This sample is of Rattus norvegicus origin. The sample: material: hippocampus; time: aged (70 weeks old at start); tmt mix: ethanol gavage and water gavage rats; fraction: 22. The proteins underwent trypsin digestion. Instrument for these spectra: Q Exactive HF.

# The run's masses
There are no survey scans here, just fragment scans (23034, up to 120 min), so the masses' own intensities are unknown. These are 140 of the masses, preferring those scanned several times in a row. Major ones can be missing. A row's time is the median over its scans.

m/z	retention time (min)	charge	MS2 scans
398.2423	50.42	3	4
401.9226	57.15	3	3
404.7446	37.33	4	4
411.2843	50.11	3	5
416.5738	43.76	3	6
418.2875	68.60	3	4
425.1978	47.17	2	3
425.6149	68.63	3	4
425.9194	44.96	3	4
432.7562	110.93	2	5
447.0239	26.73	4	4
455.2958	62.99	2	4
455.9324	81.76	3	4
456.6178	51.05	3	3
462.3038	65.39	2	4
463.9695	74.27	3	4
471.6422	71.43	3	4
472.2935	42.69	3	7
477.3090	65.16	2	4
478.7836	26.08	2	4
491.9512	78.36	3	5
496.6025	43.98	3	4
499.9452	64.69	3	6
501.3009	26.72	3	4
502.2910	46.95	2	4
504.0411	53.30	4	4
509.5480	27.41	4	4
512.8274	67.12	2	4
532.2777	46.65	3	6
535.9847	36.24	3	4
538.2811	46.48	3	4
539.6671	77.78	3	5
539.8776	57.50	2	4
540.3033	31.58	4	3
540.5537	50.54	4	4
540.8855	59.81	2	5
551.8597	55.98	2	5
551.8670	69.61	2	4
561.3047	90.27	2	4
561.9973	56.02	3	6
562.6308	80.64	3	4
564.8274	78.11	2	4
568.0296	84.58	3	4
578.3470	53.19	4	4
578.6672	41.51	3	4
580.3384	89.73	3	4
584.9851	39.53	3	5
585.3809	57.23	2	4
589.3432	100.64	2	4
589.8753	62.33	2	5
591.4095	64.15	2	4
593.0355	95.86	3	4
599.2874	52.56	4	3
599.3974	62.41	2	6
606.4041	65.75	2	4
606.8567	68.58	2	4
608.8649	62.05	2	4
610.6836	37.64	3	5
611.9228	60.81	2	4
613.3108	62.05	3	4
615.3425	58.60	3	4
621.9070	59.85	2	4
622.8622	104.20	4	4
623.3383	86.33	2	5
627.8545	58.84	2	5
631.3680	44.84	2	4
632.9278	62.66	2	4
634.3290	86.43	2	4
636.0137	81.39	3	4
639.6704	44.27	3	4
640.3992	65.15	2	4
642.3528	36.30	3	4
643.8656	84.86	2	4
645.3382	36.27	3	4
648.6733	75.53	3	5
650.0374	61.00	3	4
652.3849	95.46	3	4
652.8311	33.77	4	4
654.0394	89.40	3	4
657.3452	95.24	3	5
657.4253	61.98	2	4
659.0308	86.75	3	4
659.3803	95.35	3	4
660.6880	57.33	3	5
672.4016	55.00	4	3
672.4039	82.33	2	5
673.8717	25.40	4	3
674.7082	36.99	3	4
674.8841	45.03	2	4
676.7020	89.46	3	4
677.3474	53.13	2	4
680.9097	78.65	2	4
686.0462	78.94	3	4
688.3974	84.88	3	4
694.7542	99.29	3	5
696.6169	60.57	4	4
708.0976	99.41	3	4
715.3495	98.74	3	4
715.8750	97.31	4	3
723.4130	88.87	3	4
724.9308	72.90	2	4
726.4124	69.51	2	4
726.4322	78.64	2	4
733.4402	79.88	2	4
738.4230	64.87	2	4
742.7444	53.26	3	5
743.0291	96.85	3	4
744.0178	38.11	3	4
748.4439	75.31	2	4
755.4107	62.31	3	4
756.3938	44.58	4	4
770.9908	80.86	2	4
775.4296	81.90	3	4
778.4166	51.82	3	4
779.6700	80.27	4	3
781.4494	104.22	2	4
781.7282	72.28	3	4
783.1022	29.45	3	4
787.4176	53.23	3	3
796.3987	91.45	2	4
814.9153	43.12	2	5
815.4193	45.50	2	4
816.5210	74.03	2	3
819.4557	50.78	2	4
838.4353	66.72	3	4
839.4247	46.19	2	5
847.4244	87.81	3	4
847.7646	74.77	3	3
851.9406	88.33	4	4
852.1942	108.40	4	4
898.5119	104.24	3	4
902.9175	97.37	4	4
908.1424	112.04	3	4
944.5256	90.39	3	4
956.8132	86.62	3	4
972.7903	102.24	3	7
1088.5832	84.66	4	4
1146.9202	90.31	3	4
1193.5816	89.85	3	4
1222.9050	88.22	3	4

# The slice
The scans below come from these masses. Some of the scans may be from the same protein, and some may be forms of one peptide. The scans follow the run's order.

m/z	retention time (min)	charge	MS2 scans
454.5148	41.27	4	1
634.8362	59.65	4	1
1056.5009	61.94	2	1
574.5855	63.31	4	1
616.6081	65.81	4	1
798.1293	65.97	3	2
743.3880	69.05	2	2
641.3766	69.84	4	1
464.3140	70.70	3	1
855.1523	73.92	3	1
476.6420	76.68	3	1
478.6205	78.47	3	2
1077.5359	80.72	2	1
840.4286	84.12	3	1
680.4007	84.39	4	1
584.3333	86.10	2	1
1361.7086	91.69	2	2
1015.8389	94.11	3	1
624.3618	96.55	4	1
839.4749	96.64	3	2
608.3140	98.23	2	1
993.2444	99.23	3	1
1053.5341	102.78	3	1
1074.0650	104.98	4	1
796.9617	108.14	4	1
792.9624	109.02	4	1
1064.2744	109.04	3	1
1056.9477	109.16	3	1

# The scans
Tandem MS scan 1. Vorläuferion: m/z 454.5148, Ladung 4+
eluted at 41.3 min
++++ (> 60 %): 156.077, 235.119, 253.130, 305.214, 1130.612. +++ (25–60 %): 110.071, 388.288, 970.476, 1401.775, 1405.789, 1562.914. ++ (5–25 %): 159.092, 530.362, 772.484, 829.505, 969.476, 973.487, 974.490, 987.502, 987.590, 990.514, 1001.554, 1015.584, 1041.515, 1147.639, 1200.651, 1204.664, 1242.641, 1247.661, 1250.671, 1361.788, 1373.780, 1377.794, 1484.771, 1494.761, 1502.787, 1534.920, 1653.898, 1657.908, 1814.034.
Fragment ions: no ion series assigned
Interpretation: no reliable match

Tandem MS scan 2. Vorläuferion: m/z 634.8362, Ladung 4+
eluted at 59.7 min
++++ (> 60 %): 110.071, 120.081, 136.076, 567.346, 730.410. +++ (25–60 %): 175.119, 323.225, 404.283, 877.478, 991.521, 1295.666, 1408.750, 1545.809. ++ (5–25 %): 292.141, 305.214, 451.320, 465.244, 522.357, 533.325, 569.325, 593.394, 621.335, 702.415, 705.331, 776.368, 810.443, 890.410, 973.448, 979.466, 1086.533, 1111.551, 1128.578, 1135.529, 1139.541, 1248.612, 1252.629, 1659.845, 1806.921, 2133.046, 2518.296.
Fragment ions: no ion series assigned
Interpretation: no reliable match

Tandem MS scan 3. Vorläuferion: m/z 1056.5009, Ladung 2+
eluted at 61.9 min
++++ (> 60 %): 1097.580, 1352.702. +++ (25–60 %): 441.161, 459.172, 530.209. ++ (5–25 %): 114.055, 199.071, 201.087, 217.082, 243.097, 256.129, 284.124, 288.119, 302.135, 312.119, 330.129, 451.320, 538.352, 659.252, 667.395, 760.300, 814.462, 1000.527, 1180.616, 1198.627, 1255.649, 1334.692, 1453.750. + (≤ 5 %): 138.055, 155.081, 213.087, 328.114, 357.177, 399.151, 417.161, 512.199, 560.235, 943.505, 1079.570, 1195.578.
Fragment ions:
m/z 451.320: y1 +K[TMTpro]
m/z 538.352: y2 +S
m/z 667.395: y3 +E
m/z 814.462: y4 +F
m/z 943.505: y5 +E
m/z 1000.527: y6 +G
m/z 1097.580: y7 +P
m/z 1198.627: y8 +T
m/z 1255.649: y9 +G
m/z 1352.702: y10 +P
m/z 1453.750: y11 +T
m/z 114.055: b1 +[Acetyl]-A
m/z 243.097: b2 +E
m/z 330.129: b3 +S
m/z 459.172: b4 +E
m/z 530.209: b5 +A
m/z 659.252: b6 +E
m/z 760.300: b7 +T
m/z 1079.570: y7-H2O
m/z 1180.616: y8-H2O
m/z 1334.692: y10-H2O
m/z 312.119: b3-H2O
m/z 441.161: b4-H2O
m/z 512.199: b5-H2O
m/z 302.135: a3
m/z 155.081: internal PG
m/z 199.071: internal ES-H2O
m/z 201.087: internal EA
m/z 217.082: internal ES
m/z 256.129: internal TPG
m/z 284.124: internal PGE
m/z 288.119: internal SEA
m/z 357.177: internal TPGT
m/z 417.161: internal ESEA
m/z 560.235: internal PGEFE
Interpretation: [Acetyl]-AESEAETPGTPGEFESK[TMTpro]
ID confidence: firm, 99%

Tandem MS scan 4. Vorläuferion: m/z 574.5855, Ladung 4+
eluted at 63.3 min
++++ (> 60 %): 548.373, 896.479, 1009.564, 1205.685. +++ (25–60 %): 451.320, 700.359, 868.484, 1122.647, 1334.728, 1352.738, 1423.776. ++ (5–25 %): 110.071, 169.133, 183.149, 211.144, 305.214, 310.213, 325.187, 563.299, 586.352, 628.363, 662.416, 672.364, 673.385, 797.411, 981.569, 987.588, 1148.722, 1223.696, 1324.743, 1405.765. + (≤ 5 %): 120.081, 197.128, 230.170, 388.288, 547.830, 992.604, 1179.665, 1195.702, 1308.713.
Fragment ions:
m/z 451.320: y1 +K[TMTpro]
m/z 548.373: y2 +P
m/z 662.416: y3 +N
m/z 563.299: b2 +[TMTpro]-EE
m/z 700.359: b3 +H
m/z 797.411: b4 +P
m/z 896.479: b5 +V
m/z 1009.564: b6 +L
m/z 1122.647: b7 +L
m/z 1223.696: b8 +T
m/z 1352.738: b9 +E
m/z 1423.776: b10 +A
m/z 1205.685: b8-H2O
m/z 1334.728: b9-H2O
m/z 1405.765: b10-H2O
m/z 672.364: a3
m/z 868.484: a5
m/z 981.569: a6
m/z 1195.702: a8
m/z 1324.743: a9
m/z 169.133: internal PV-CO
m/z 183.149: internal PL-CO
m/z 197.128: internal PV
m/z 211.144: internal PL
m/z 310.213: internal PVL
m/z 325.187: internal PLN
m/z 110.071: immonium H
m/z 305.214: intact tag
Interpretation: [TMTpro]-EEHPVLLTEAPLNPK[TMTpro]
ID confidence: firm, 99%

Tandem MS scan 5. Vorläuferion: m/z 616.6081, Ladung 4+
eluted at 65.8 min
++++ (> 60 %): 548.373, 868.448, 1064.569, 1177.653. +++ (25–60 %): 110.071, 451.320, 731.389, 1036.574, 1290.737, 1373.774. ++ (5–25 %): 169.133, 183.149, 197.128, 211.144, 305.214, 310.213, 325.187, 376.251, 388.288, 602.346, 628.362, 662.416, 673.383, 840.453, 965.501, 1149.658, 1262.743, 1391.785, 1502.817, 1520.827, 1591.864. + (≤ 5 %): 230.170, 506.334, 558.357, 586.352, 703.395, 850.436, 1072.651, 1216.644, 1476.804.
Compared with scan 4, this peptide measures about 168.09 Da heavier. The peaks in common include scan 4's y1, y2 and y3. Moved by the same mass: that scan's b2 to 731.389 (b4 here), b3 to 868.448 (b5 here), b4 to 965.501 (b6 here), b5 to 1064.569 (b7 here), b6 to 1177.653 (b8 here).
Fragment ions:
m/z 451.320: y1 +K[TMTpro]
m/z 548.373: y2 +P
m/z 662.416: y3 +N
m/z 376.251: b1 +[TMTpro]-A
m/z 602.346: b3 +PE
m/z 731.389: b4 +E
m/z 868.448: b5 +H
m/z 965.501: b6 +P
m/z 1064.569: b7 +V
m/z 1177.653: b8 +L
m/z 1290.737: b9 +L
m/z 1391.785: b10 +T
m/z 1520.827: b11 +E
m/z 1591.864: b12 +A
m/z 850.436: b5-H2O
m/z 1373.774: b10-H2O
m/z 1502.817: b11-H2O
m/z 703.395: a4
m/z 840.453: a5
m/z 1036.574: a7
m/z 1149.658: a8
m/z 1262.743: a9
m/z 169.133: internal PV-CO
m/z 183.149: internal PL-CO
m/z 197.128: internal PV
m/z 211.144: internal PL
m/z 310.213: internal PVL
m/z 325.187: internal PLN
m/z 110.071: immonium H
m/z 305.214: intact tag
Interpretation: [TMTpro]-APEEHPVLLTEAPLNPK[TMTpro]
ID confidence: firm, 99%

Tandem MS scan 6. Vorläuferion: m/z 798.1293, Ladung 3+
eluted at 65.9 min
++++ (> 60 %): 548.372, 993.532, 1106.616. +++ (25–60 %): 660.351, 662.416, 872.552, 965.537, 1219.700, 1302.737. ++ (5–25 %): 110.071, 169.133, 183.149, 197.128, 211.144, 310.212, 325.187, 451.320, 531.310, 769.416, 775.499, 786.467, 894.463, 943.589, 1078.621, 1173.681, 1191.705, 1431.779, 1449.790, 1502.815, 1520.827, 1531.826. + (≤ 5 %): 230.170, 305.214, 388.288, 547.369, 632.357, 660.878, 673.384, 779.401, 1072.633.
Compared with scan 5, this peptide measures about 71.04 Da lighter. Recurring here: scan 5's y1, y2 and y3. Shifted by that mass: scan 5's b3 to 531.310 (b2 here), b4 to 660.351 (b3 here), b6 to 894.463 (b5 here), b7 to 993.532 (b6 here), b8 to 1106.616 (b7 here).
Fragment ions:
m/z 451.320: y1 +K[TMTpro]
m/z 548.372: y2 +P
m/z 662.416: y3 +N
m/z 775.499: y4 +L
m/z 872.552: y5 +P
m/z 943.589: y6 +A
m/z 1072.633: y7 +E
m/z 1173.681: y8 +T
m/z 531.310: b2 +[TMTpro]-PE
m/z 660.351: b3 +E
m/z 894.463: b5 +HP
m/z 993.532: b6 +V
m/z 1106.616: b7 +L
m/z 1219.700: b8 +L
m/z 660.878: b9^2+ +T
m/z 1449.790: b10 +E
m/z 1520.827: b11 +A
m/z 779.401: b4-H2O
m/z 1302.737: b9-H2O
m/z 1431.779: b10-H2O
m/z 1502.815: b11-H2O
m/z 632.357: a3
m/z 965.537: a6
m/z 1078.621: a7
m/z 1191.705: a8
m/z 169.133: internal PV-CO
m/z 183.149: internal PL-CO
m/z 197.128: internal PV
m/z 211.144: internal PL
m/z 310.212: internal PVL
m/z 325.187: internal PLN
m/z 110.071: immonium H
m/z 305.214: intact tag
Interpretation: [TMTpro]-PEEHPVLLTEAPLNPK[TMTpro]
ID confidence: firm, 99%

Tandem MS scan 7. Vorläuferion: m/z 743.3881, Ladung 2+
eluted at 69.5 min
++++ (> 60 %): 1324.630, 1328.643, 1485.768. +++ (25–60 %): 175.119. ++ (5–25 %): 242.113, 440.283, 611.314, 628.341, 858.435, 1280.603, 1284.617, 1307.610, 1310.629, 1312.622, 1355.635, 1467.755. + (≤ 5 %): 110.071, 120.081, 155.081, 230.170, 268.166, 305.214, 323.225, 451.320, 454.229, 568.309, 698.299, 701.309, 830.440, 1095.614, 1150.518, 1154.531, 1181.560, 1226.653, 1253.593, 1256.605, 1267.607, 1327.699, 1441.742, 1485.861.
Fragment ions:
m/z 175.119: y1 +R
m/z 628.341: y6
m/z 858.435: b5
m/z 611.314: y6-NH3
m/z 830.440: a5
m/z 1485.768: precursor
m/z 305.214: intact tag
Interpretation: [TMTpro]-GTTMYPGIADR
ID confidence: tentative, 50%

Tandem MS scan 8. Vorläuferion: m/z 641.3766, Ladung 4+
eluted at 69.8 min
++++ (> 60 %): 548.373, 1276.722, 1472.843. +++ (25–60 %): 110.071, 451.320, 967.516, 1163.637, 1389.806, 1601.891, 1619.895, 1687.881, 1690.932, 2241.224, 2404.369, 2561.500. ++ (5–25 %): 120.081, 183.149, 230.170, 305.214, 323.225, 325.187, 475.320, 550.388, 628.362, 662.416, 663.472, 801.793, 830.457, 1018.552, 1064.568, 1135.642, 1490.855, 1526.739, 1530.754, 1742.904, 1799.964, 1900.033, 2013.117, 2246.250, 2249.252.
Against scan 5, this peptide measures about 99.07 Da heavier. Shared peaks include scan 5's y1, y2 and y3. Moved by the same mass: that scan's b1 to 475.320 (b2 here), b4 to 830.457 (b5 here), b5 to 967.516 (b6 here), b6 to 1064.568 (b7 here), b7 to 1163.637 (b8 here).
Fragment ions:
m/z 451.320: y1 +K[TMTpro]
m/z 548.373: y2 +P
m/z 662.416: y3 +N
m/z 475.320: b2 +[TMTpro]-VA
m/z 830.457: b5 +PEE
m/z 967.516: b6 +H
m/z 1064.568: b7 +P
m/z 1163.637: b8 +V
m/z 1276.722: b9 +L
m/z 1389.806: b10 +L
m/z 1490.855: b11 +T
m/z 1619.895: b12 +E
m/z 1690.932: b13 +A
m/z 1472.843: b11-H2O
m/z 1601.891: b12-H2O
m/z 1135.642: a8
m/z 325.187: internal PLN
m/z 110.071: immonium H
m/z 305.214: intact tag
Interpretation: [TMTpro]-VAPEEHPVLLTEAPLNPK[TMTpro]
ID confidence: firm, 99%

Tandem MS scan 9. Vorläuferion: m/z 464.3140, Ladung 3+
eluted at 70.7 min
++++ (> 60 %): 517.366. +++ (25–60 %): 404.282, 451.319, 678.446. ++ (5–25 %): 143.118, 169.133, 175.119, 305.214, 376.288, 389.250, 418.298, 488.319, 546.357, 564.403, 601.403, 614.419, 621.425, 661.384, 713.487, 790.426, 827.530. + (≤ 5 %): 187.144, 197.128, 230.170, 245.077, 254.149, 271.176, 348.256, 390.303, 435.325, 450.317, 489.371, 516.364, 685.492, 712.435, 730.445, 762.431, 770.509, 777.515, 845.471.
Fragment ions:
m/z 451.319: y1 +K[TMTpro]
m/z 564.403: y2 +I
m/z 621.425: y3 +G
m/z 678.446: y4 +G
m/z 777.515: y5 +V
m/z 404.282: b1 +[TMTpro]-V
m/z 517.366: b2 +L
m/z 614.419: b3 +P
m/z 713.487: b4 +V
m/z 770.509: b5 +G
m/z 827.530: b6 +G
m/z 376.288: a1
m/z 489.371: a2
m/z 685.492: a4
m/z 169.133: internal PV-CO
m/z 197.128: internal PV
m/z 254.149: internal PVG
m/z 305.214: intact tag
Interpretation: [TMTpro]-VLPVGGIK[TMTpro]
ID confidence: firm, 99%
Probably co-isolated: [TMTpro]-LQDELVTLR, 3+, precursor 464.28. Ions: y1 175.119, y3 389.250, y4 488.319, b2 546.357, y5 601.403, b3 661.384, y6 730.445, b4 790.426, y7 845.471

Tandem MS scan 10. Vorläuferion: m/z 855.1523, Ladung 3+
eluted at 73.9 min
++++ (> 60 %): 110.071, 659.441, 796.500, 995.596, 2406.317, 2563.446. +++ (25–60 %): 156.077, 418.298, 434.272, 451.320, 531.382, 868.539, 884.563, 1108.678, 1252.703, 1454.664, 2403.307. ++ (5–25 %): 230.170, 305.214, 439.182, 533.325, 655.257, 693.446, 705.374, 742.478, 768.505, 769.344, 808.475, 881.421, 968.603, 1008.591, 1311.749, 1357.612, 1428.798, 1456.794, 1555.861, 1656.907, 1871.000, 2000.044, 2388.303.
Fragment ions:
m/z 451.320: y1 +K[TMTpro]
m/z 693.446: y3 +EL
m/z 808.475: y4 +D
m/z 1008.591: y6 +TV
m/z 1311.749: y9 +GFV
m/z 418.298: b1 +[TMTpro]-I
m/z 533.325: b2 +D
m/z 705.374: b4 +GD
m/z 1252.703: b6 +K[TMTpro]D
m/z 1456.794: b8 +GF
m/z 1555.861: b9 +V
m/z 1656.907: b10 +T
m/z 1871.000: b12 +VD
m/z 2000.044: b13 +E
m/z 1428.798: a8
m/z 2563.446: precursor
m/z 305.214: intact tag
Interpretation: [TMTpro]-IDGDK[TMTpro]DGFVTVDELK[TMTpro]
ID confidence: firm, 99%

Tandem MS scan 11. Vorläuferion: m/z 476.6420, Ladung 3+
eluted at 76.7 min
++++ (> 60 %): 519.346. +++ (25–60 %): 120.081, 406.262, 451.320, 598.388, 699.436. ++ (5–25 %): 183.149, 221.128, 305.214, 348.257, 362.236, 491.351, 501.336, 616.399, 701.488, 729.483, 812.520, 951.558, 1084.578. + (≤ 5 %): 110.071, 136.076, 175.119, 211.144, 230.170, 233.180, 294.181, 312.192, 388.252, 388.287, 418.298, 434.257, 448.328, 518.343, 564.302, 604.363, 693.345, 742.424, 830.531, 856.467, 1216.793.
Fragment ions:
m/z 451.320: y1 +K[TMTpro]
m/z 598.388: y2 +F
m/z 699.436: y3 +T
m/z 812.520: y4 +I
m/z 406.262: b1 +[TMTpro]-T
m/z 519.346: b2 +L
m/z 616.399: b3 +P
m/z 729.483: b4 +I
m/z 830.531: b5 +T
m/z 501.336: b2-H2O
m/z 491.351: a2
m/z 701.488: a4
m/z 183.149: internal LP-CO
m/z 211.144: internal LP
m/z 294.181: internal PIT-H2O
m/z 312.192: internal PIT
m/z 120.081: immonium F
m/z 305.214: intact tag
Interpretation: [TMTpro]-TLPITFK[TMTpro]
ID confidence: good, 90%
Next best: [TMTpro]-TIPLTFK[TMTpro] [speculative, 5%]
I/L variants: identical fragment masses.

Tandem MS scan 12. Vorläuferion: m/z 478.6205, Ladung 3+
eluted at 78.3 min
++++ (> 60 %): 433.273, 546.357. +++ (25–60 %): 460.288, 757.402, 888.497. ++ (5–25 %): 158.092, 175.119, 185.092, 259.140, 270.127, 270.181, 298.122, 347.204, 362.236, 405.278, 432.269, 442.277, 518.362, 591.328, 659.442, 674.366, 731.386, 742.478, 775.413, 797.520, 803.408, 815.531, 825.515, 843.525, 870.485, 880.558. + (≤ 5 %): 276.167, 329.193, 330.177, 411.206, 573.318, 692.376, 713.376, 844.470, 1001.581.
Fragment ions:
m/z 175.119: y1 +R
m/z 775.413: y7
m/z 888.497: y8 +L
m/z 1001.581: y9 +L
m/z 362.236: b1 +[TMTpro]-G
m/z 433.273: b2 +A
m/z 546.357: b3 +L
m/z 659.442: b4 +L
m/z 158.092: y1-NH3
m/z 757.402: y7-H2O
m/z 870.485: y8-H2O
m/z 405.278: a2
m/z 518.362: a3
Interpretation: [TMTpro]-GALLDPFAAVR
ID confidence: tentative, 50%

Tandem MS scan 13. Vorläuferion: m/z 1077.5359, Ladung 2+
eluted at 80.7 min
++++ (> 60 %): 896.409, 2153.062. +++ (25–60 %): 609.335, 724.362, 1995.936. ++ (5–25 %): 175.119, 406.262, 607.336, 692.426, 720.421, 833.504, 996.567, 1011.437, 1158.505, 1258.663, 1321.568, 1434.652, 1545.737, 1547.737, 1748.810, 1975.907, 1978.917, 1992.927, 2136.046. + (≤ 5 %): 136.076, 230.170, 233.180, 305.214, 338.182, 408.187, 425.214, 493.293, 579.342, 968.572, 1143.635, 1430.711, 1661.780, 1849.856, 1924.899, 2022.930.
Fragment ions:
m/z 175.119: y1 +R
m/z 338.182: y2 +Y
m/z 425.214: y3 +S
m/z 609.335: y5 +AI
m/z 724.362: y6 +D
m/z 896.409: y8 +GD
m/z 1011.437: y9 +D
m/z 1158.505: y10 +F
m/z 1321.568: y11 +Y
m/z 1434.652: y12 +L
m/z 1547.737: y13 +I
m/z 1661.780: y14 +N
m/z 1748.810: y15 +S
m/z 406.262: b1 +[TMTpro]-T
m/z 493.293: b2 +S
m/z 607.336: b3 +N
m/z 720.421: b4 +I
m/z 833.504: b5 +L
m/z 996.567: b6 +Y
m/z 1143.635: b7 +F
m/z 1258.663: b8 +D
m/z 1430.711: b10 +GD
m/z 1545.737: b11 +D
m/z 408.187: y3-NH3
m/z 579.342: a3
m/z 692.426: a4
m/z 968.572: a6
m/z 136.076: immonium Y
m/z 305.214: intact tag
Interpretation: [TMTpro]-TSNILYFDGDDAISYR
ID confidence: firm, 99%

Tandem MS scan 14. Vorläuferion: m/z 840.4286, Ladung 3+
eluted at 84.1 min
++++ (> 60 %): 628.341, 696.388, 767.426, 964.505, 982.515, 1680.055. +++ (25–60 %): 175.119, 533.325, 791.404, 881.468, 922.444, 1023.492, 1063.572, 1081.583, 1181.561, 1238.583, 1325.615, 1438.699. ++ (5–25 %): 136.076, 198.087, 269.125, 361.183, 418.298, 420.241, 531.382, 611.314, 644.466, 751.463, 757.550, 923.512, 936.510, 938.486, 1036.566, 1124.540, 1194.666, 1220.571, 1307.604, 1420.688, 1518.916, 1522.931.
Fragment ions:
m/z 175.119: y1 +R
m/z 361.183: y3 +AD
m/z 628.341: y6 +PGI
m/z 791.404: y7 +Y
m/z 922.444: y8 +M
m/z 1023.492: y9 +T
m/z 1124.540: y10 +T
m/z 1181.561: y11 +G
m/z 1238.583: y12 +G
m/z 1325.615: y13 +S
m/z 1438.699: y14 +L
m/z 420.241: b1 +[TMTpro]-D
m/z 533.325: b2 +L
m/z 696.388: b3 +Y
m/z 767.426: b4 +A
m/z 881.468: b5 +N
m/z 982.515: b6 +T
m/z 1081.583: b7 +V
m/z 1194.666: b8 +L
m/z 611.314: y6-NH3
m/z 1220.571: y12-H2O
m/z 1307.604: y13-H2O
m/z 1420.688: y14-H2O
m/z 964.505: b6-H2O
m/z 1063.572: b7-H2O
m/z 136.076: immonium Y
Interpretation: [TMTpro]-DLYANTVLSGGTTMYPGIADR
ID confidence: firm, 99%

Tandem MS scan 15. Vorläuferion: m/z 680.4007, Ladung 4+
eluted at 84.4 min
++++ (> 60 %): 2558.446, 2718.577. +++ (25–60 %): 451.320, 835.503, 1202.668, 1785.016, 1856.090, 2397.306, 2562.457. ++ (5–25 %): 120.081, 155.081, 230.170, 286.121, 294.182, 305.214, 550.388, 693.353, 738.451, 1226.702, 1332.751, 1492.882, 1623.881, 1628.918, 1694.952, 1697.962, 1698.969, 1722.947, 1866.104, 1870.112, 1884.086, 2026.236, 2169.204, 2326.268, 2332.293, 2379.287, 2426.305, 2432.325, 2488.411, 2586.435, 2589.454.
Fragment ions: no ion series assigned
Interpretation: no confident match

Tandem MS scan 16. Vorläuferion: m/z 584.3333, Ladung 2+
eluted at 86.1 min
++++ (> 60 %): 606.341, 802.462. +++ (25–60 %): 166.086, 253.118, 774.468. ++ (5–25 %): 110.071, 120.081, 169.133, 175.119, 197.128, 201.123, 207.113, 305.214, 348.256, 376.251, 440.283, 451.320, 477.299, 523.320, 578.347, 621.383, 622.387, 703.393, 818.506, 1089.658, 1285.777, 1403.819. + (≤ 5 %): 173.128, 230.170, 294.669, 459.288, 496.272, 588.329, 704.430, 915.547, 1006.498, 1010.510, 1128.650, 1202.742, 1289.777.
Fragment ions:
m/z 166.086: y1 +F
m/z 253.118: y2 +S
m/z 376.251: b1 +[TMTpro]-A
m/z 477.299: b2 +T
m/z 606.341: b3 +E
m/z 703.393: b4 +P
m/z 802.462: b5 +V
m/z 915.547: b6 +I
m/z 459.288: b2-H2O
m/z 588.329: b3-H2O
m/z 348.256: a1
m/z 578.347: a3
m/z 774.468: a5
m/z 169.133: internal PV-CO
m/z 173.128: internal IS-CO
m/z 197.128: internal PV
m/z 201.123: internal IS
m/z 120.081: immonium F
m/z 305.214: intact tag
Interpretation: [TMTpro]-ATEPVISF
ID confidence: firm, 99%

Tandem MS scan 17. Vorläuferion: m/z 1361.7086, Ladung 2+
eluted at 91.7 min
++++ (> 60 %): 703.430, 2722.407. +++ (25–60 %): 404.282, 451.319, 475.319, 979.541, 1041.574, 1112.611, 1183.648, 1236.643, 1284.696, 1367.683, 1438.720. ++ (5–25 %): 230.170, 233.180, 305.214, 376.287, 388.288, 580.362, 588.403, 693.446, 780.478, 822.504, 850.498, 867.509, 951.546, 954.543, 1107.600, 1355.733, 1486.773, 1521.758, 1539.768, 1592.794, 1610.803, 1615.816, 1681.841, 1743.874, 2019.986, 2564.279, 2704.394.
Fragment ions:
m/z 451.319: y1 +K[TMTpro]
m/z 580.362: y2 +E
m/z 693.446: y3 +L
m/z 780.478: y4 +S
m/z 867.509: y5 +S
m/z 954.543: y6 +S
m/z 1041.574: y7 +S
m/z 1112.611: y8 +A
m/z 1183.648: y9 +A
m/z 1284.696: y10 +T
m/z 1355.733: y11 +A
m/z 1486.773: y12 +M
m/z 1615.816: y13 +E
m/z 1743.874: y14 +Q
m/z 2019.986: y16 +FE
m/z 404.282: b1 +[TMTpro]-V
m/z 475.319: b2 +A
m/z 588.403: b3 +L
m/z 703.430: b4 +D
m/z 850.498: b5 +F
m/z 979.541: b6 +E
m/z 1107.600: b7 +Q
m/z 1236.643: b8 +E
m/z 1367.683: b9 +M
m/z 1438.720: b10 +A
m/z 1539.768: b11 +T
m/z 1610.803: b12 +A
m/z 1681.841: b13 +A
m/z 1521.758: b11-H2O
m/z 1592.794: b12-H2O
m/z 376.287: a1
m/z 822.504: a5
m/z 951.546: a6
m/z 2722.407: precursor
m/z 305.214: intact tag
Interpretation: [TMTpro]-VALDFEQEMATAASSSSLEK[TMTpro]
ID confidence: firm, 99%

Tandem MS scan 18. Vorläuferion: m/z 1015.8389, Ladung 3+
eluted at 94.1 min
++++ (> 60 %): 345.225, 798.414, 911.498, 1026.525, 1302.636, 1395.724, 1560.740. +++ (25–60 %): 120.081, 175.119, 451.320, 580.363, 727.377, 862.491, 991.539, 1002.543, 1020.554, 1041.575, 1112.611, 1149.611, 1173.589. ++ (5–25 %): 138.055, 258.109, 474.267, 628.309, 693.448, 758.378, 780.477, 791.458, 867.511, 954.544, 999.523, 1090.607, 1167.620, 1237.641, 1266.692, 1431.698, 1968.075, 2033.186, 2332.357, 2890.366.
Against scan 17, this peptide measures about 323.09 Da heavier. The peaks in common include that scan's y1, y2, y3, y4, y5, y6, y7 and y8. Shifted by that mass: that scan's b1 to 727.377 (b3 here), b2 to 798.414 (b4 here), b3 to 911.498 (b5 here), b4 to 1026.525 (b6 here), b5 to 1173.589 (b7 here).
Fragment ions:
m/z 451.320: y1 +K[TMTpro]
m/z 580.363: y2 +E
m/z 693.448: y3 +L
m/z 780.477: y4 +S
m/z 867.511: y5 +S
m/z 954.544: y6 +S
m/z 1041.575: y7 +S
m/z 1112.611: y8 +A
m/z 628.309: b2 +[TMTpro]-C[Carbamidomethyl]Y
m/z 727.377: b3 +V
m/z 798.414: b4 +A
m/z 911.498: b5 +L
m/z 1026.525: b6 +D
m/z 1173.589: b7 +F
m/z 1302.636: b8 +E
m/z 1266.692: y10-H2O
m/z 258.109: internal EQ
m/z 120.081: immonium F
Interpretation: [TMTpro]-C[Carbamidomethyl]YVALDFEQEMATAASSSSLEK[TMTpro]
ID confidence: firm, 99%

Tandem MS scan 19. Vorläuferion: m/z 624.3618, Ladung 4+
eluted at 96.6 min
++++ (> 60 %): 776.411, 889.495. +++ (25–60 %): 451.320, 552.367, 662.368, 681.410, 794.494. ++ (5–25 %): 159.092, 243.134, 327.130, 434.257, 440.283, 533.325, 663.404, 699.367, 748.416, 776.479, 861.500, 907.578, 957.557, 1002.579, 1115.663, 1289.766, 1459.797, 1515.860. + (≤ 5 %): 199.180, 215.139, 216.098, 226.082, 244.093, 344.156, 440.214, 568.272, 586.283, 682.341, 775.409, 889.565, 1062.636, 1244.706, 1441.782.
Fragment ions:
m/z 451.320: y1 +K[TMTpro]
m/z 552.367: y2 +T
m/z 681.410: y3 +E
m/z 794.494: y4 +L
m/z 907.578: y5 +L
m/z 434.257: b1 +[TMTpro]-E
m/z 533.325: b2 +V
m/z 662.368: b3 +E
m/z 776.411: b4 +N
m/z 889.495: b5 +L
m/z 1002.579: b6 +I
m/z 1115.663: b7 +L
m/z 1244.706: b8 +E
m/z 1459.797: b10 +NT
m/z 663.404: y3-H2O
m/z 776.479: y4-H2O
m/z 889.565: y5-H2O
m/z 1441.782: b10-H2O
m/z 748.416: a4
m/z 861.500: a5
m/z 215.139: internal LE-CO
m/z 216.098: internal NT
m/z 226.082: internal EN-H2O
m/z 243.134: internal LE
m/z 244.093: internal EN
m/z 344.156: internal NTQ
Interpretation: [TMTpro]-EVENLILENTQLLETK[TMTpro]
ID confidence: firm, 99%

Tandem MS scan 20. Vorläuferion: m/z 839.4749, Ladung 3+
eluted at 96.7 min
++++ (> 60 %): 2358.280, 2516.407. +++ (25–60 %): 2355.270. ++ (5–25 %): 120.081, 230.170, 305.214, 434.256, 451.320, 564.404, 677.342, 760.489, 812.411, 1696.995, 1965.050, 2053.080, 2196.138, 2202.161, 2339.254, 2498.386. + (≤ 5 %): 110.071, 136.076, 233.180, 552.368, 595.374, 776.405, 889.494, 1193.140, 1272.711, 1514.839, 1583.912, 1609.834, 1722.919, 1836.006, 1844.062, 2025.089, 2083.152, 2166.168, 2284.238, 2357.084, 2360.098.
Fragment ions:
m/z 451.320: y1 +K[TMTpro]
m/z 552.368: y2 +T
m/z 1514.839: y10
m/z 2083.152: y15
m/z 434.256: b1 +[TMTpro]-E
m/z 776.405: b4 +VEN
m/z 889.494: b5 +L
m/z 1609.834: b11
m/z 1722.919: b12 +L
m/z 1836.006: b13 +L
m/z 1965.050: b14 +E
m/z 2516.407: precursor
m/z 305.214: intact tag
Interpretation: [TMTpro]-EVENLILENTQLLETK[TMTpro] with a sodium ion in place of a proton (+21.982 Da) (unlocalised)
ID confidence: tentative, 40%

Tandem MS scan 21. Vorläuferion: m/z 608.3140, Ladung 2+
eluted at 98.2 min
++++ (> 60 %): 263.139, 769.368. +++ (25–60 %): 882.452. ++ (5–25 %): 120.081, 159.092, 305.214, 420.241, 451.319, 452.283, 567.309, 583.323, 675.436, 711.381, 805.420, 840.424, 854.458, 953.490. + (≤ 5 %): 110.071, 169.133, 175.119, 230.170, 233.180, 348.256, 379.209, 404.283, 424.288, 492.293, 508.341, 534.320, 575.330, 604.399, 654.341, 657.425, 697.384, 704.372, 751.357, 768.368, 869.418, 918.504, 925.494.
Fragment ions:
m/z 263.139: y2 +PF
m/z 420.241: b1 +[TMTpro]-D
m/z 567.309: b2 +F
m/z 654.341: b3 +S
m/z 769.368: b4 +D
m/z 882.452: b5 +L
m/z 953.490: b6 +A
m/z 751.357: b4-H2O
m/z 854.458: a5
m/z 925.494: a6
m/z 120.081: immonium F
m/z 305.214: intact tag
Interpretation: [TMTpro]-DFSDLAPF
ID confidence: firm, 99%

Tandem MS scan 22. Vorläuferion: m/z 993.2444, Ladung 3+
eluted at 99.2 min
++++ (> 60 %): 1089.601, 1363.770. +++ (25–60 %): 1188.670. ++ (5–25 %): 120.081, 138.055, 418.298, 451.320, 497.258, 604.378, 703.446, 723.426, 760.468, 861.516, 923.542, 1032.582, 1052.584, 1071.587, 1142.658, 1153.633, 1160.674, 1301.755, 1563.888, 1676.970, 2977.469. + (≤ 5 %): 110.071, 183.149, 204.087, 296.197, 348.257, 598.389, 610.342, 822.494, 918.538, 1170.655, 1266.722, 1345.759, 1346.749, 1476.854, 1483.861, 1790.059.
Fragment ions:
m/z 497.258: y4
m/z 610.342: y5 +L
m/z 723.426: y6 +I
m/z 822.494: y7 +V
m/z 923.542: y8 +T
m/z 1052.584: y9 +E
m/z 1153.633: y10 +T
m/z 1266.722: y11 +L
m/z 1363.770: y12 +P
m/z 1476.854: y13 +I
m/z 1563.888: y14 +S
m/z 1676.970: y15 +I
m/z 1790.059: y16 +I
m/z 418.298: b1 +[TMTpro]-L
m/z 604.378: b2 +W
m/z 703.446: b3 +V
m/z 760.468: b4 +G
m/z 861.516: b5 +T
m/z 918.538: b6 +G
m/z 1032.582: b7 +N
m/z 1089.601: b8 +G
m/z 1188.670: b9 +V
m/z 1301.755: b10 +I
m/z 1345.759: y12-H2O
m/z 1346.749: y12-NH3
m/z 1071.587: b8-H2O
m/z 1170.655: b9-H2O
m/z 1483.861: b12-H2O
m/z 1160.674: a9
m/z 110.071: immonium H
Interpretation: [TMTpro]-LWVGTGNGVIISIPLTETVILHQGR
ID confidence: firm, 99%

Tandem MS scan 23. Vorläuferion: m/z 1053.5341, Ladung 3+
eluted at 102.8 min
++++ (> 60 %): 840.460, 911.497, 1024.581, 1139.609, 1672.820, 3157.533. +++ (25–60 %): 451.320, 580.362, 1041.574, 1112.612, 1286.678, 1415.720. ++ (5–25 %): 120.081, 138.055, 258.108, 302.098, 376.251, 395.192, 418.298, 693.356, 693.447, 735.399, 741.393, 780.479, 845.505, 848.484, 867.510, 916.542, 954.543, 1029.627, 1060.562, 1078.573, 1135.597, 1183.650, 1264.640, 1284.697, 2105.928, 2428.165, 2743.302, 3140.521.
Relative to scan 18, the neutral mass is about 113.09 Da heavier. The peaks in common include that scan's y1, y2, y3, y4, y5, y6, y7 and y8. Moved by the same mass: scan 18's b2 to 741.393 (b3 here), b3 to 840.460 (b4 here), b4 to 911.497 (b5 here), b5 to 1024.581 (b6 here), b6 to 1139.609 (b7 here).
Fragment ions:
m/z 451.320: y1 +K[TMTpro]
m/z 580.362: y2 +E
m/z 693.447: y3 +L
m/z 780.479: y4 +S
m/z 867.510: y5 +S
m/z 954.543: y6 +S
m/z 1041.574: y7 +S
m/z 1112.612: y8 +A
m/z 1183.650: y9 +A
m/z 1284.697: y10 +T
m/z 418.298: b1 +[TMTpro]-L
m/z 741.393: b3 +C[Carbamidomethyl]Y
m/z 840.460: b4 +V
m/z 911.497: b5 +A
m/z 1024.581: b6 +L
m/z 1139.609: b7 +D
m/z 1286.678: b8 +F
m/z 1415.720: b9 +E
m/z 1672.820: b11 +QE
m/z 258.108: internal EQ
m/z 120.081: immonium F
Interpretation: [TMTpro]-LC[Carbamidomethyl]YVALDFEQEMATAASSSSLEK[TMTpro]
ID confidence: firm, 99%

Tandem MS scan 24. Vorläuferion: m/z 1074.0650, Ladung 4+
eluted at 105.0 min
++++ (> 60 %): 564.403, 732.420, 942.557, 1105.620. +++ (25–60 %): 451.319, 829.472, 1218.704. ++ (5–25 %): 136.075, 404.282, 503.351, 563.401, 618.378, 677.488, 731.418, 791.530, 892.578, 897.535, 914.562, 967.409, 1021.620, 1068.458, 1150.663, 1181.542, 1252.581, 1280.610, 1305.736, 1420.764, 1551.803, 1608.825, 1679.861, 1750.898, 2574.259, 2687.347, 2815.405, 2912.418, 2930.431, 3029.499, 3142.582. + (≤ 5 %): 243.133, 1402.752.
Fragment ions:
m/z 451.319: y1 +K[TMTpro]
m/z 564.403: y2 +L
m/z 677.488: y3 +I
m/z 791.530: y4 +N
m/z 892.578: y5 +T
m/z 1021.620: y6 +E
m/z 1150.663: y7 +E
m/z 404.282: b1 +[TMTpro]-V
m/z 503.351: b2 +V
m/z 618.378: b3 +D
m/z 732.420: b4 +N
m/z 829.472: b5 +P
m/z 942.557: b6 +I
m/z 1105.620: b7 +Y
m/z 1218.704: b8 +L
m/z 1305.736: b9 +S
m/z 1420.764: b10 +D
m/z 1551.803: b11 +M
m/z 1608.825: b12 +G
m/z 1679.861: b13 +A
m/z 1750.898: b14 +A
m/z 1402.752: b10-H2O
m/z 914.562: a6
m/z 243.133: internal EL
m/z 136.075: immonium Y
Interpretation: [TMTpro]-VVDNPIYLSDMGAALTGAESHELQDVLEETNILK[TMTpro]
ID confidence: firm, 99%

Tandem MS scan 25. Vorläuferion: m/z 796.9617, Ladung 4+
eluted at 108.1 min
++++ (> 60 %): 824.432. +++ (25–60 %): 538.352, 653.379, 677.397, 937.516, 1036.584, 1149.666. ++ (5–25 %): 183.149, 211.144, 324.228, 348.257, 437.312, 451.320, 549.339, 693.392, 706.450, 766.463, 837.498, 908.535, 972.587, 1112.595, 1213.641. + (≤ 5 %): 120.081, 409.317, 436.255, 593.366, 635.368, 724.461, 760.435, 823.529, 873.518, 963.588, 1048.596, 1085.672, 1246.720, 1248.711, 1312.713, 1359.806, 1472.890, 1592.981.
Fragment ions:
m/z 451.320: y1 +K[TMTpro]
m/z 538.352: y2 +S
m/z 653.379: y3 +D
m/z 766.463: y4 +L
m/z 837.498: y5 +A
m/z 908.535: y6 +A
m/z 1112.595: y8 +GM[Oxidation]
m/z 1213.641: y9 +T
m/z 1312.713: y10 +V
m/z 436.255: b1 +[TMTpro]-M
m/z 549.339: b2 +L
m/z 677.397: b3 +Q
m/z 824.432: b4 +M[Oxidation]
m/z 937.516: b5 +L
m/z 1036.584: b6 +V
m/z 1149.666: b7 +L
m/z 1246.720: b8 +P
m/z 1359.806: b9 +L
m/z 1472.890: b10 +I
m/z 635.368: y3-H2O
m/z 1048.596: y8-CH4SO
m/z 1248.711: y10-CH4SO
m/z 760.435: b4-CH4SO
m/z 873.518: b5-CH4SO
m/z 972.587: b6-CH4SO
m/z 1085.672: b7-CH4SO
m/z 183.149: internal LP-CO
m/z 211.144: internal LP
m/z 324.228: internal LPL
m/z 437.312: internal LPLI
Interpretation: [TMTpro]-MLQM[Oxidation]LVLPLIISSLVTGM[Oxidation]AALDSK[TMTpro]
ID confidence: firm, 99%

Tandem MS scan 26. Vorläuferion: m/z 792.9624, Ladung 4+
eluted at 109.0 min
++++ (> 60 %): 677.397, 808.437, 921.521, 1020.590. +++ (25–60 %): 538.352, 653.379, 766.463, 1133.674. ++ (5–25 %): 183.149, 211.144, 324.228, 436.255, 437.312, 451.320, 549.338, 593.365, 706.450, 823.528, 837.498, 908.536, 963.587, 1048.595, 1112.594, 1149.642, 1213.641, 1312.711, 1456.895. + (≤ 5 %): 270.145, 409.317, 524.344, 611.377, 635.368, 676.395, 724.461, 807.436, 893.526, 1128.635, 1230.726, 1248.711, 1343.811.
Relative to scan 25, this peptide measures about 16.00 Da lighter. The peaks in common include that scan's y2, y3, y4, y5, y6, y8, y9 and y10. Moved by the same mass: that scan's b4 to 808.437, b5 to 921.521, b6 to 1020.590, b7 to 1133.674, b8 to 1230.726.
Fragment ions:
m/z 451.320: y1 +K[TMTpro]
m/z 538.352: y2 +S
m/z 653.379: y3 +D
m/z 766.463: y4 +L
m/z 837.498: y5 +A
m/z 908.536: y6 +A
m/z 1112.594: y8 +GM[Oxidation]
m/z 1213.641: y9 +T
m/z 1312.711: y10 +V
m/z 436.255: b1 +[TMTpro]-M
m/z 549.338: b2 +L
m/z 677.397: b3 +Q
m/z 808.437: b4 +M
m/z 921.521: b5 +L
m/z 1020.590: b6 +V
m/z 1133.674: b7 +L
m/z 1230.726: b8 +P
m/z 1343.811: b9 +L
m/z 1456.895: b10 +I
m/z 635.368: y3-H2O
m/z 1048.595: y8-CH4SO
m/z 1149.642: y9-CH4SO
m/z 1248.711: y10-CH4SO
m/z 893.526: a5
m/z 183.149: internal LP-CO
m/z 211.144: internal LP
m/z 324.228: internal LPL
m/z 437.312: internal LPLI
m/z 524.344: internal PLIIS
m/z 611.377: internal PLIISS
Interpretation: [TMTpro]-MLQMLVLPLIISSLVTGM[Oxidation]AALDSK[TMTpro]
ID confidence: firm, 99%

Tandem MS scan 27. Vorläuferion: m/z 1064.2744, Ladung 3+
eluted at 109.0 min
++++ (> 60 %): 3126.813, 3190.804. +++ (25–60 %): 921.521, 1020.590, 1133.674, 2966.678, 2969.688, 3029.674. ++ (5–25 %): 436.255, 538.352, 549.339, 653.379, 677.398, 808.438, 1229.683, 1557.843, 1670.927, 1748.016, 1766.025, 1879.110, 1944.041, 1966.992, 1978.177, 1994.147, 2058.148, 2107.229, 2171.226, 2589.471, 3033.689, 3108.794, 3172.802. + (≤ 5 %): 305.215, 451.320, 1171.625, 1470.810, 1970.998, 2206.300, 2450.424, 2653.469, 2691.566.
Fragment ions: no ion series assigned
Interpretation: unassigned

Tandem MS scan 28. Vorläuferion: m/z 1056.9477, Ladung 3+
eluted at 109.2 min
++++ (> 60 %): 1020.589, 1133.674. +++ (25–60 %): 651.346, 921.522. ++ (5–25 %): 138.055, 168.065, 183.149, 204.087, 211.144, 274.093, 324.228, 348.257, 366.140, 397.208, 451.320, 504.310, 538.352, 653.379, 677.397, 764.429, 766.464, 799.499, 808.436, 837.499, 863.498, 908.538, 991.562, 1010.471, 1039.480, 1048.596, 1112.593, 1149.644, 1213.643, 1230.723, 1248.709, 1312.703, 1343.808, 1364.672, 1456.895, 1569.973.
Same neutral mass as scan 26, in a different charge state and at about the same time. Shared peaks include that scan's y2, y3, y4, y5, y6, y8, y9 and y10.
Fragment ions:
m/z 451.320: y1 +K[TMTpro]
m/z 538.352: y2 +S
m/z 653.379: y3 +D
m/z 766.464: y4 +L
m/z 837.499: y5 +A
m/z 908.538: y6 +A
m/z 1112.593: y8 +GM[Oxidation]
m/z 1213.643: y9 +T
m/z 1312.703: y10 +V
m/z 677.397: b3 +[TMTpro]-MLQ
m/z 808.436: b4 +M
m/z 921.522: b5 +L
m/z 1020.589: b6 +V
m/z 1133.674: b7 +L
m/z 1230.723: b8 +P
m/z 1343.808: b9 +L
m/z 1456.895: b10 +I
m/z 1569.973: b11 +I
m/z 1048.596: y8-CH4SO
m/z 1149.644: y9-CH4SO
m/z 1248.709: y10-CH4SO
m/z 183.149: internal LP-CO
m/z 211.144: internal LP
m/z 324.228: internal LPL
Interpretation: [TMTpro]-MLQMLVLPLIISSLVTGM[Oxidation]AALDSK[TMTpro]
ID confidence: firm, 99%

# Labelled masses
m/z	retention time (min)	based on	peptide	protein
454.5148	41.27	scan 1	unassigned	-
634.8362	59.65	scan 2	unassigned	-
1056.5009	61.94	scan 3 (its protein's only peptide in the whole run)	[Acetyl]-AESEAETPGTPGEFESK[TMTpro]	Sult4a1 (rests on one peptide)
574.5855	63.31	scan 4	[TMTpro]-EEHPVLLTEAPLNPK[TMTpro]	Actg1 (or a close relative)
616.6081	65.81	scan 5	[TMTpro]-APEEHPVLLTEAPLNPK[TMTpro]	Actg1 (or a close relative)
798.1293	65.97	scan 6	[TMTpro]-PEEHPVLLTEAPLNPK[TMTpro]	Actg1 (or a close relative)
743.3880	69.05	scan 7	[TMTpro]-GTTMYPGIADR (uncertain)	Actg1 (or a close relative), if the peptide is right
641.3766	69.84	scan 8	[TMTpro]-VAPEEHPVLLTEAPLNPK[TMTpro]	Actg1 (or a close relative)
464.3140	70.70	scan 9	[TMTpro]-VLPVGGIK[TMTpro]	Lonp1 (or a close relative)
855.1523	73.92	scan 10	[TMTpro]-IDGDK[TMTpro]DGFVTVDELK[TMTpro]	a variant or close relative of Calu
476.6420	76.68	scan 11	[TMTpro]-TLPITFK[TMTpro]	Slc1a3 (or a close relative)
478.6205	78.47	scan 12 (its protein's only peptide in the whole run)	[TMTpro]-GALLDPFAAVR (uncertain)	Dnaaf5, if the peptide is right (rests on one peptide)
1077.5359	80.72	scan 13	[TMTpro]-TSNILYFDGDDAISYR	Cntnap1
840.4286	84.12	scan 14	[TMTpro]-DLYANTVLSGGTTMYPGIADR	Actg1 (or a close relative)
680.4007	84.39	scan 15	unassigned	-
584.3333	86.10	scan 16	[TMTpro]-ATEPVISF	Ak1
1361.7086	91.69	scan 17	[TMTpro]-VALDFEQEMATAASSSSLEK[TMTpro]	Actg1 (or a close relative)
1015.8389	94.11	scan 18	[TMTpro]-C[Carbamidomethyl]YVALDFEQEMATAASSSSLEK[TMTpro]	Actg1 (or a close relative)
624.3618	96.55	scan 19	[TMTpro]-EVENLILENTQLLETK[TMTpro]	Spag9
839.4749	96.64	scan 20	[TMTpro]-EVENLILENTQLLETK[TMTpro] with a sodium ion in place of a proton (+21.982 Da) (unlocalised) (only a guess)	Spag9, if the peptide is right
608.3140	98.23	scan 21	[TMTpro]-DFSDLAPF	Lonp1
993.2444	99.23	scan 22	[TMTpro]-LWVGTGNGVIISIPLTETVILHQGR	Spag9
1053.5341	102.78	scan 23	[TMTpro]-LC[Carbamidomethyl]YVALDFEQEMATAASSSSLEK[TMTpro]	Actg1 (or a close relative)
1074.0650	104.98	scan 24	[TMTpro]-VVDNPIYLSDMGAALTGAESHELQDVLEETNILK[TMTpro]	Lonp1
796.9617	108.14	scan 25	[TMTpro]-MLQM[Oxidation]LVLPLIISSLVTGM[Oxidation]AALDSK[TMTpro]	Slc1a3
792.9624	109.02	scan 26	[TMTpro]-MLQMLVLPLIISSLVTGM[Oxidation]AALDSK[TMTpro]	Slc1a3
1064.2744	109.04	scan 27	unassigned	-
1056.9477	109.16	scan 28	[TMTpro]-MLQMLVLPLIISSLVTGM[Oxidation]AALDSK[TMTpro]	Slc1a3

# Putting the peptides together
- Scans 4, 5, 6, 8, 14, 17, 18 and 23: 8 peptides of Actin, cytoplasmic 2 (Actg1, P63259). These scans cover residues 96-113, 216-238 and 292-312 of its 375 residues. Each could also come from a close relative. Scan 7 may belong here too.
- Scans 9, 21 and 24: 3 peptides of Lon protease homolog, mitochondrial (Lonp1, Q924S5). These scans cover residues 314-347, 879-886 and 909-916 of its 950 residues. 1 of the peptides could also come from a close relative.
- Scans 11, 25, 26 and 28: 2 peptides of Excitatory amino acid transporter 1 (Slc1a3, P24942). These scans cover residues 91-114 and 368-374 of its 543 residues. 1 of the peptides could also come from a close relative.
- Scans 19 and 22: 2 peptides of C-Jun-amino-terminal kinase-interacting protein 4 (Spag9, A0A0G2K6E8). These scans cover residues 413-428 and 1162-1186 of its 1352 residues. Scan 20 may belong here too.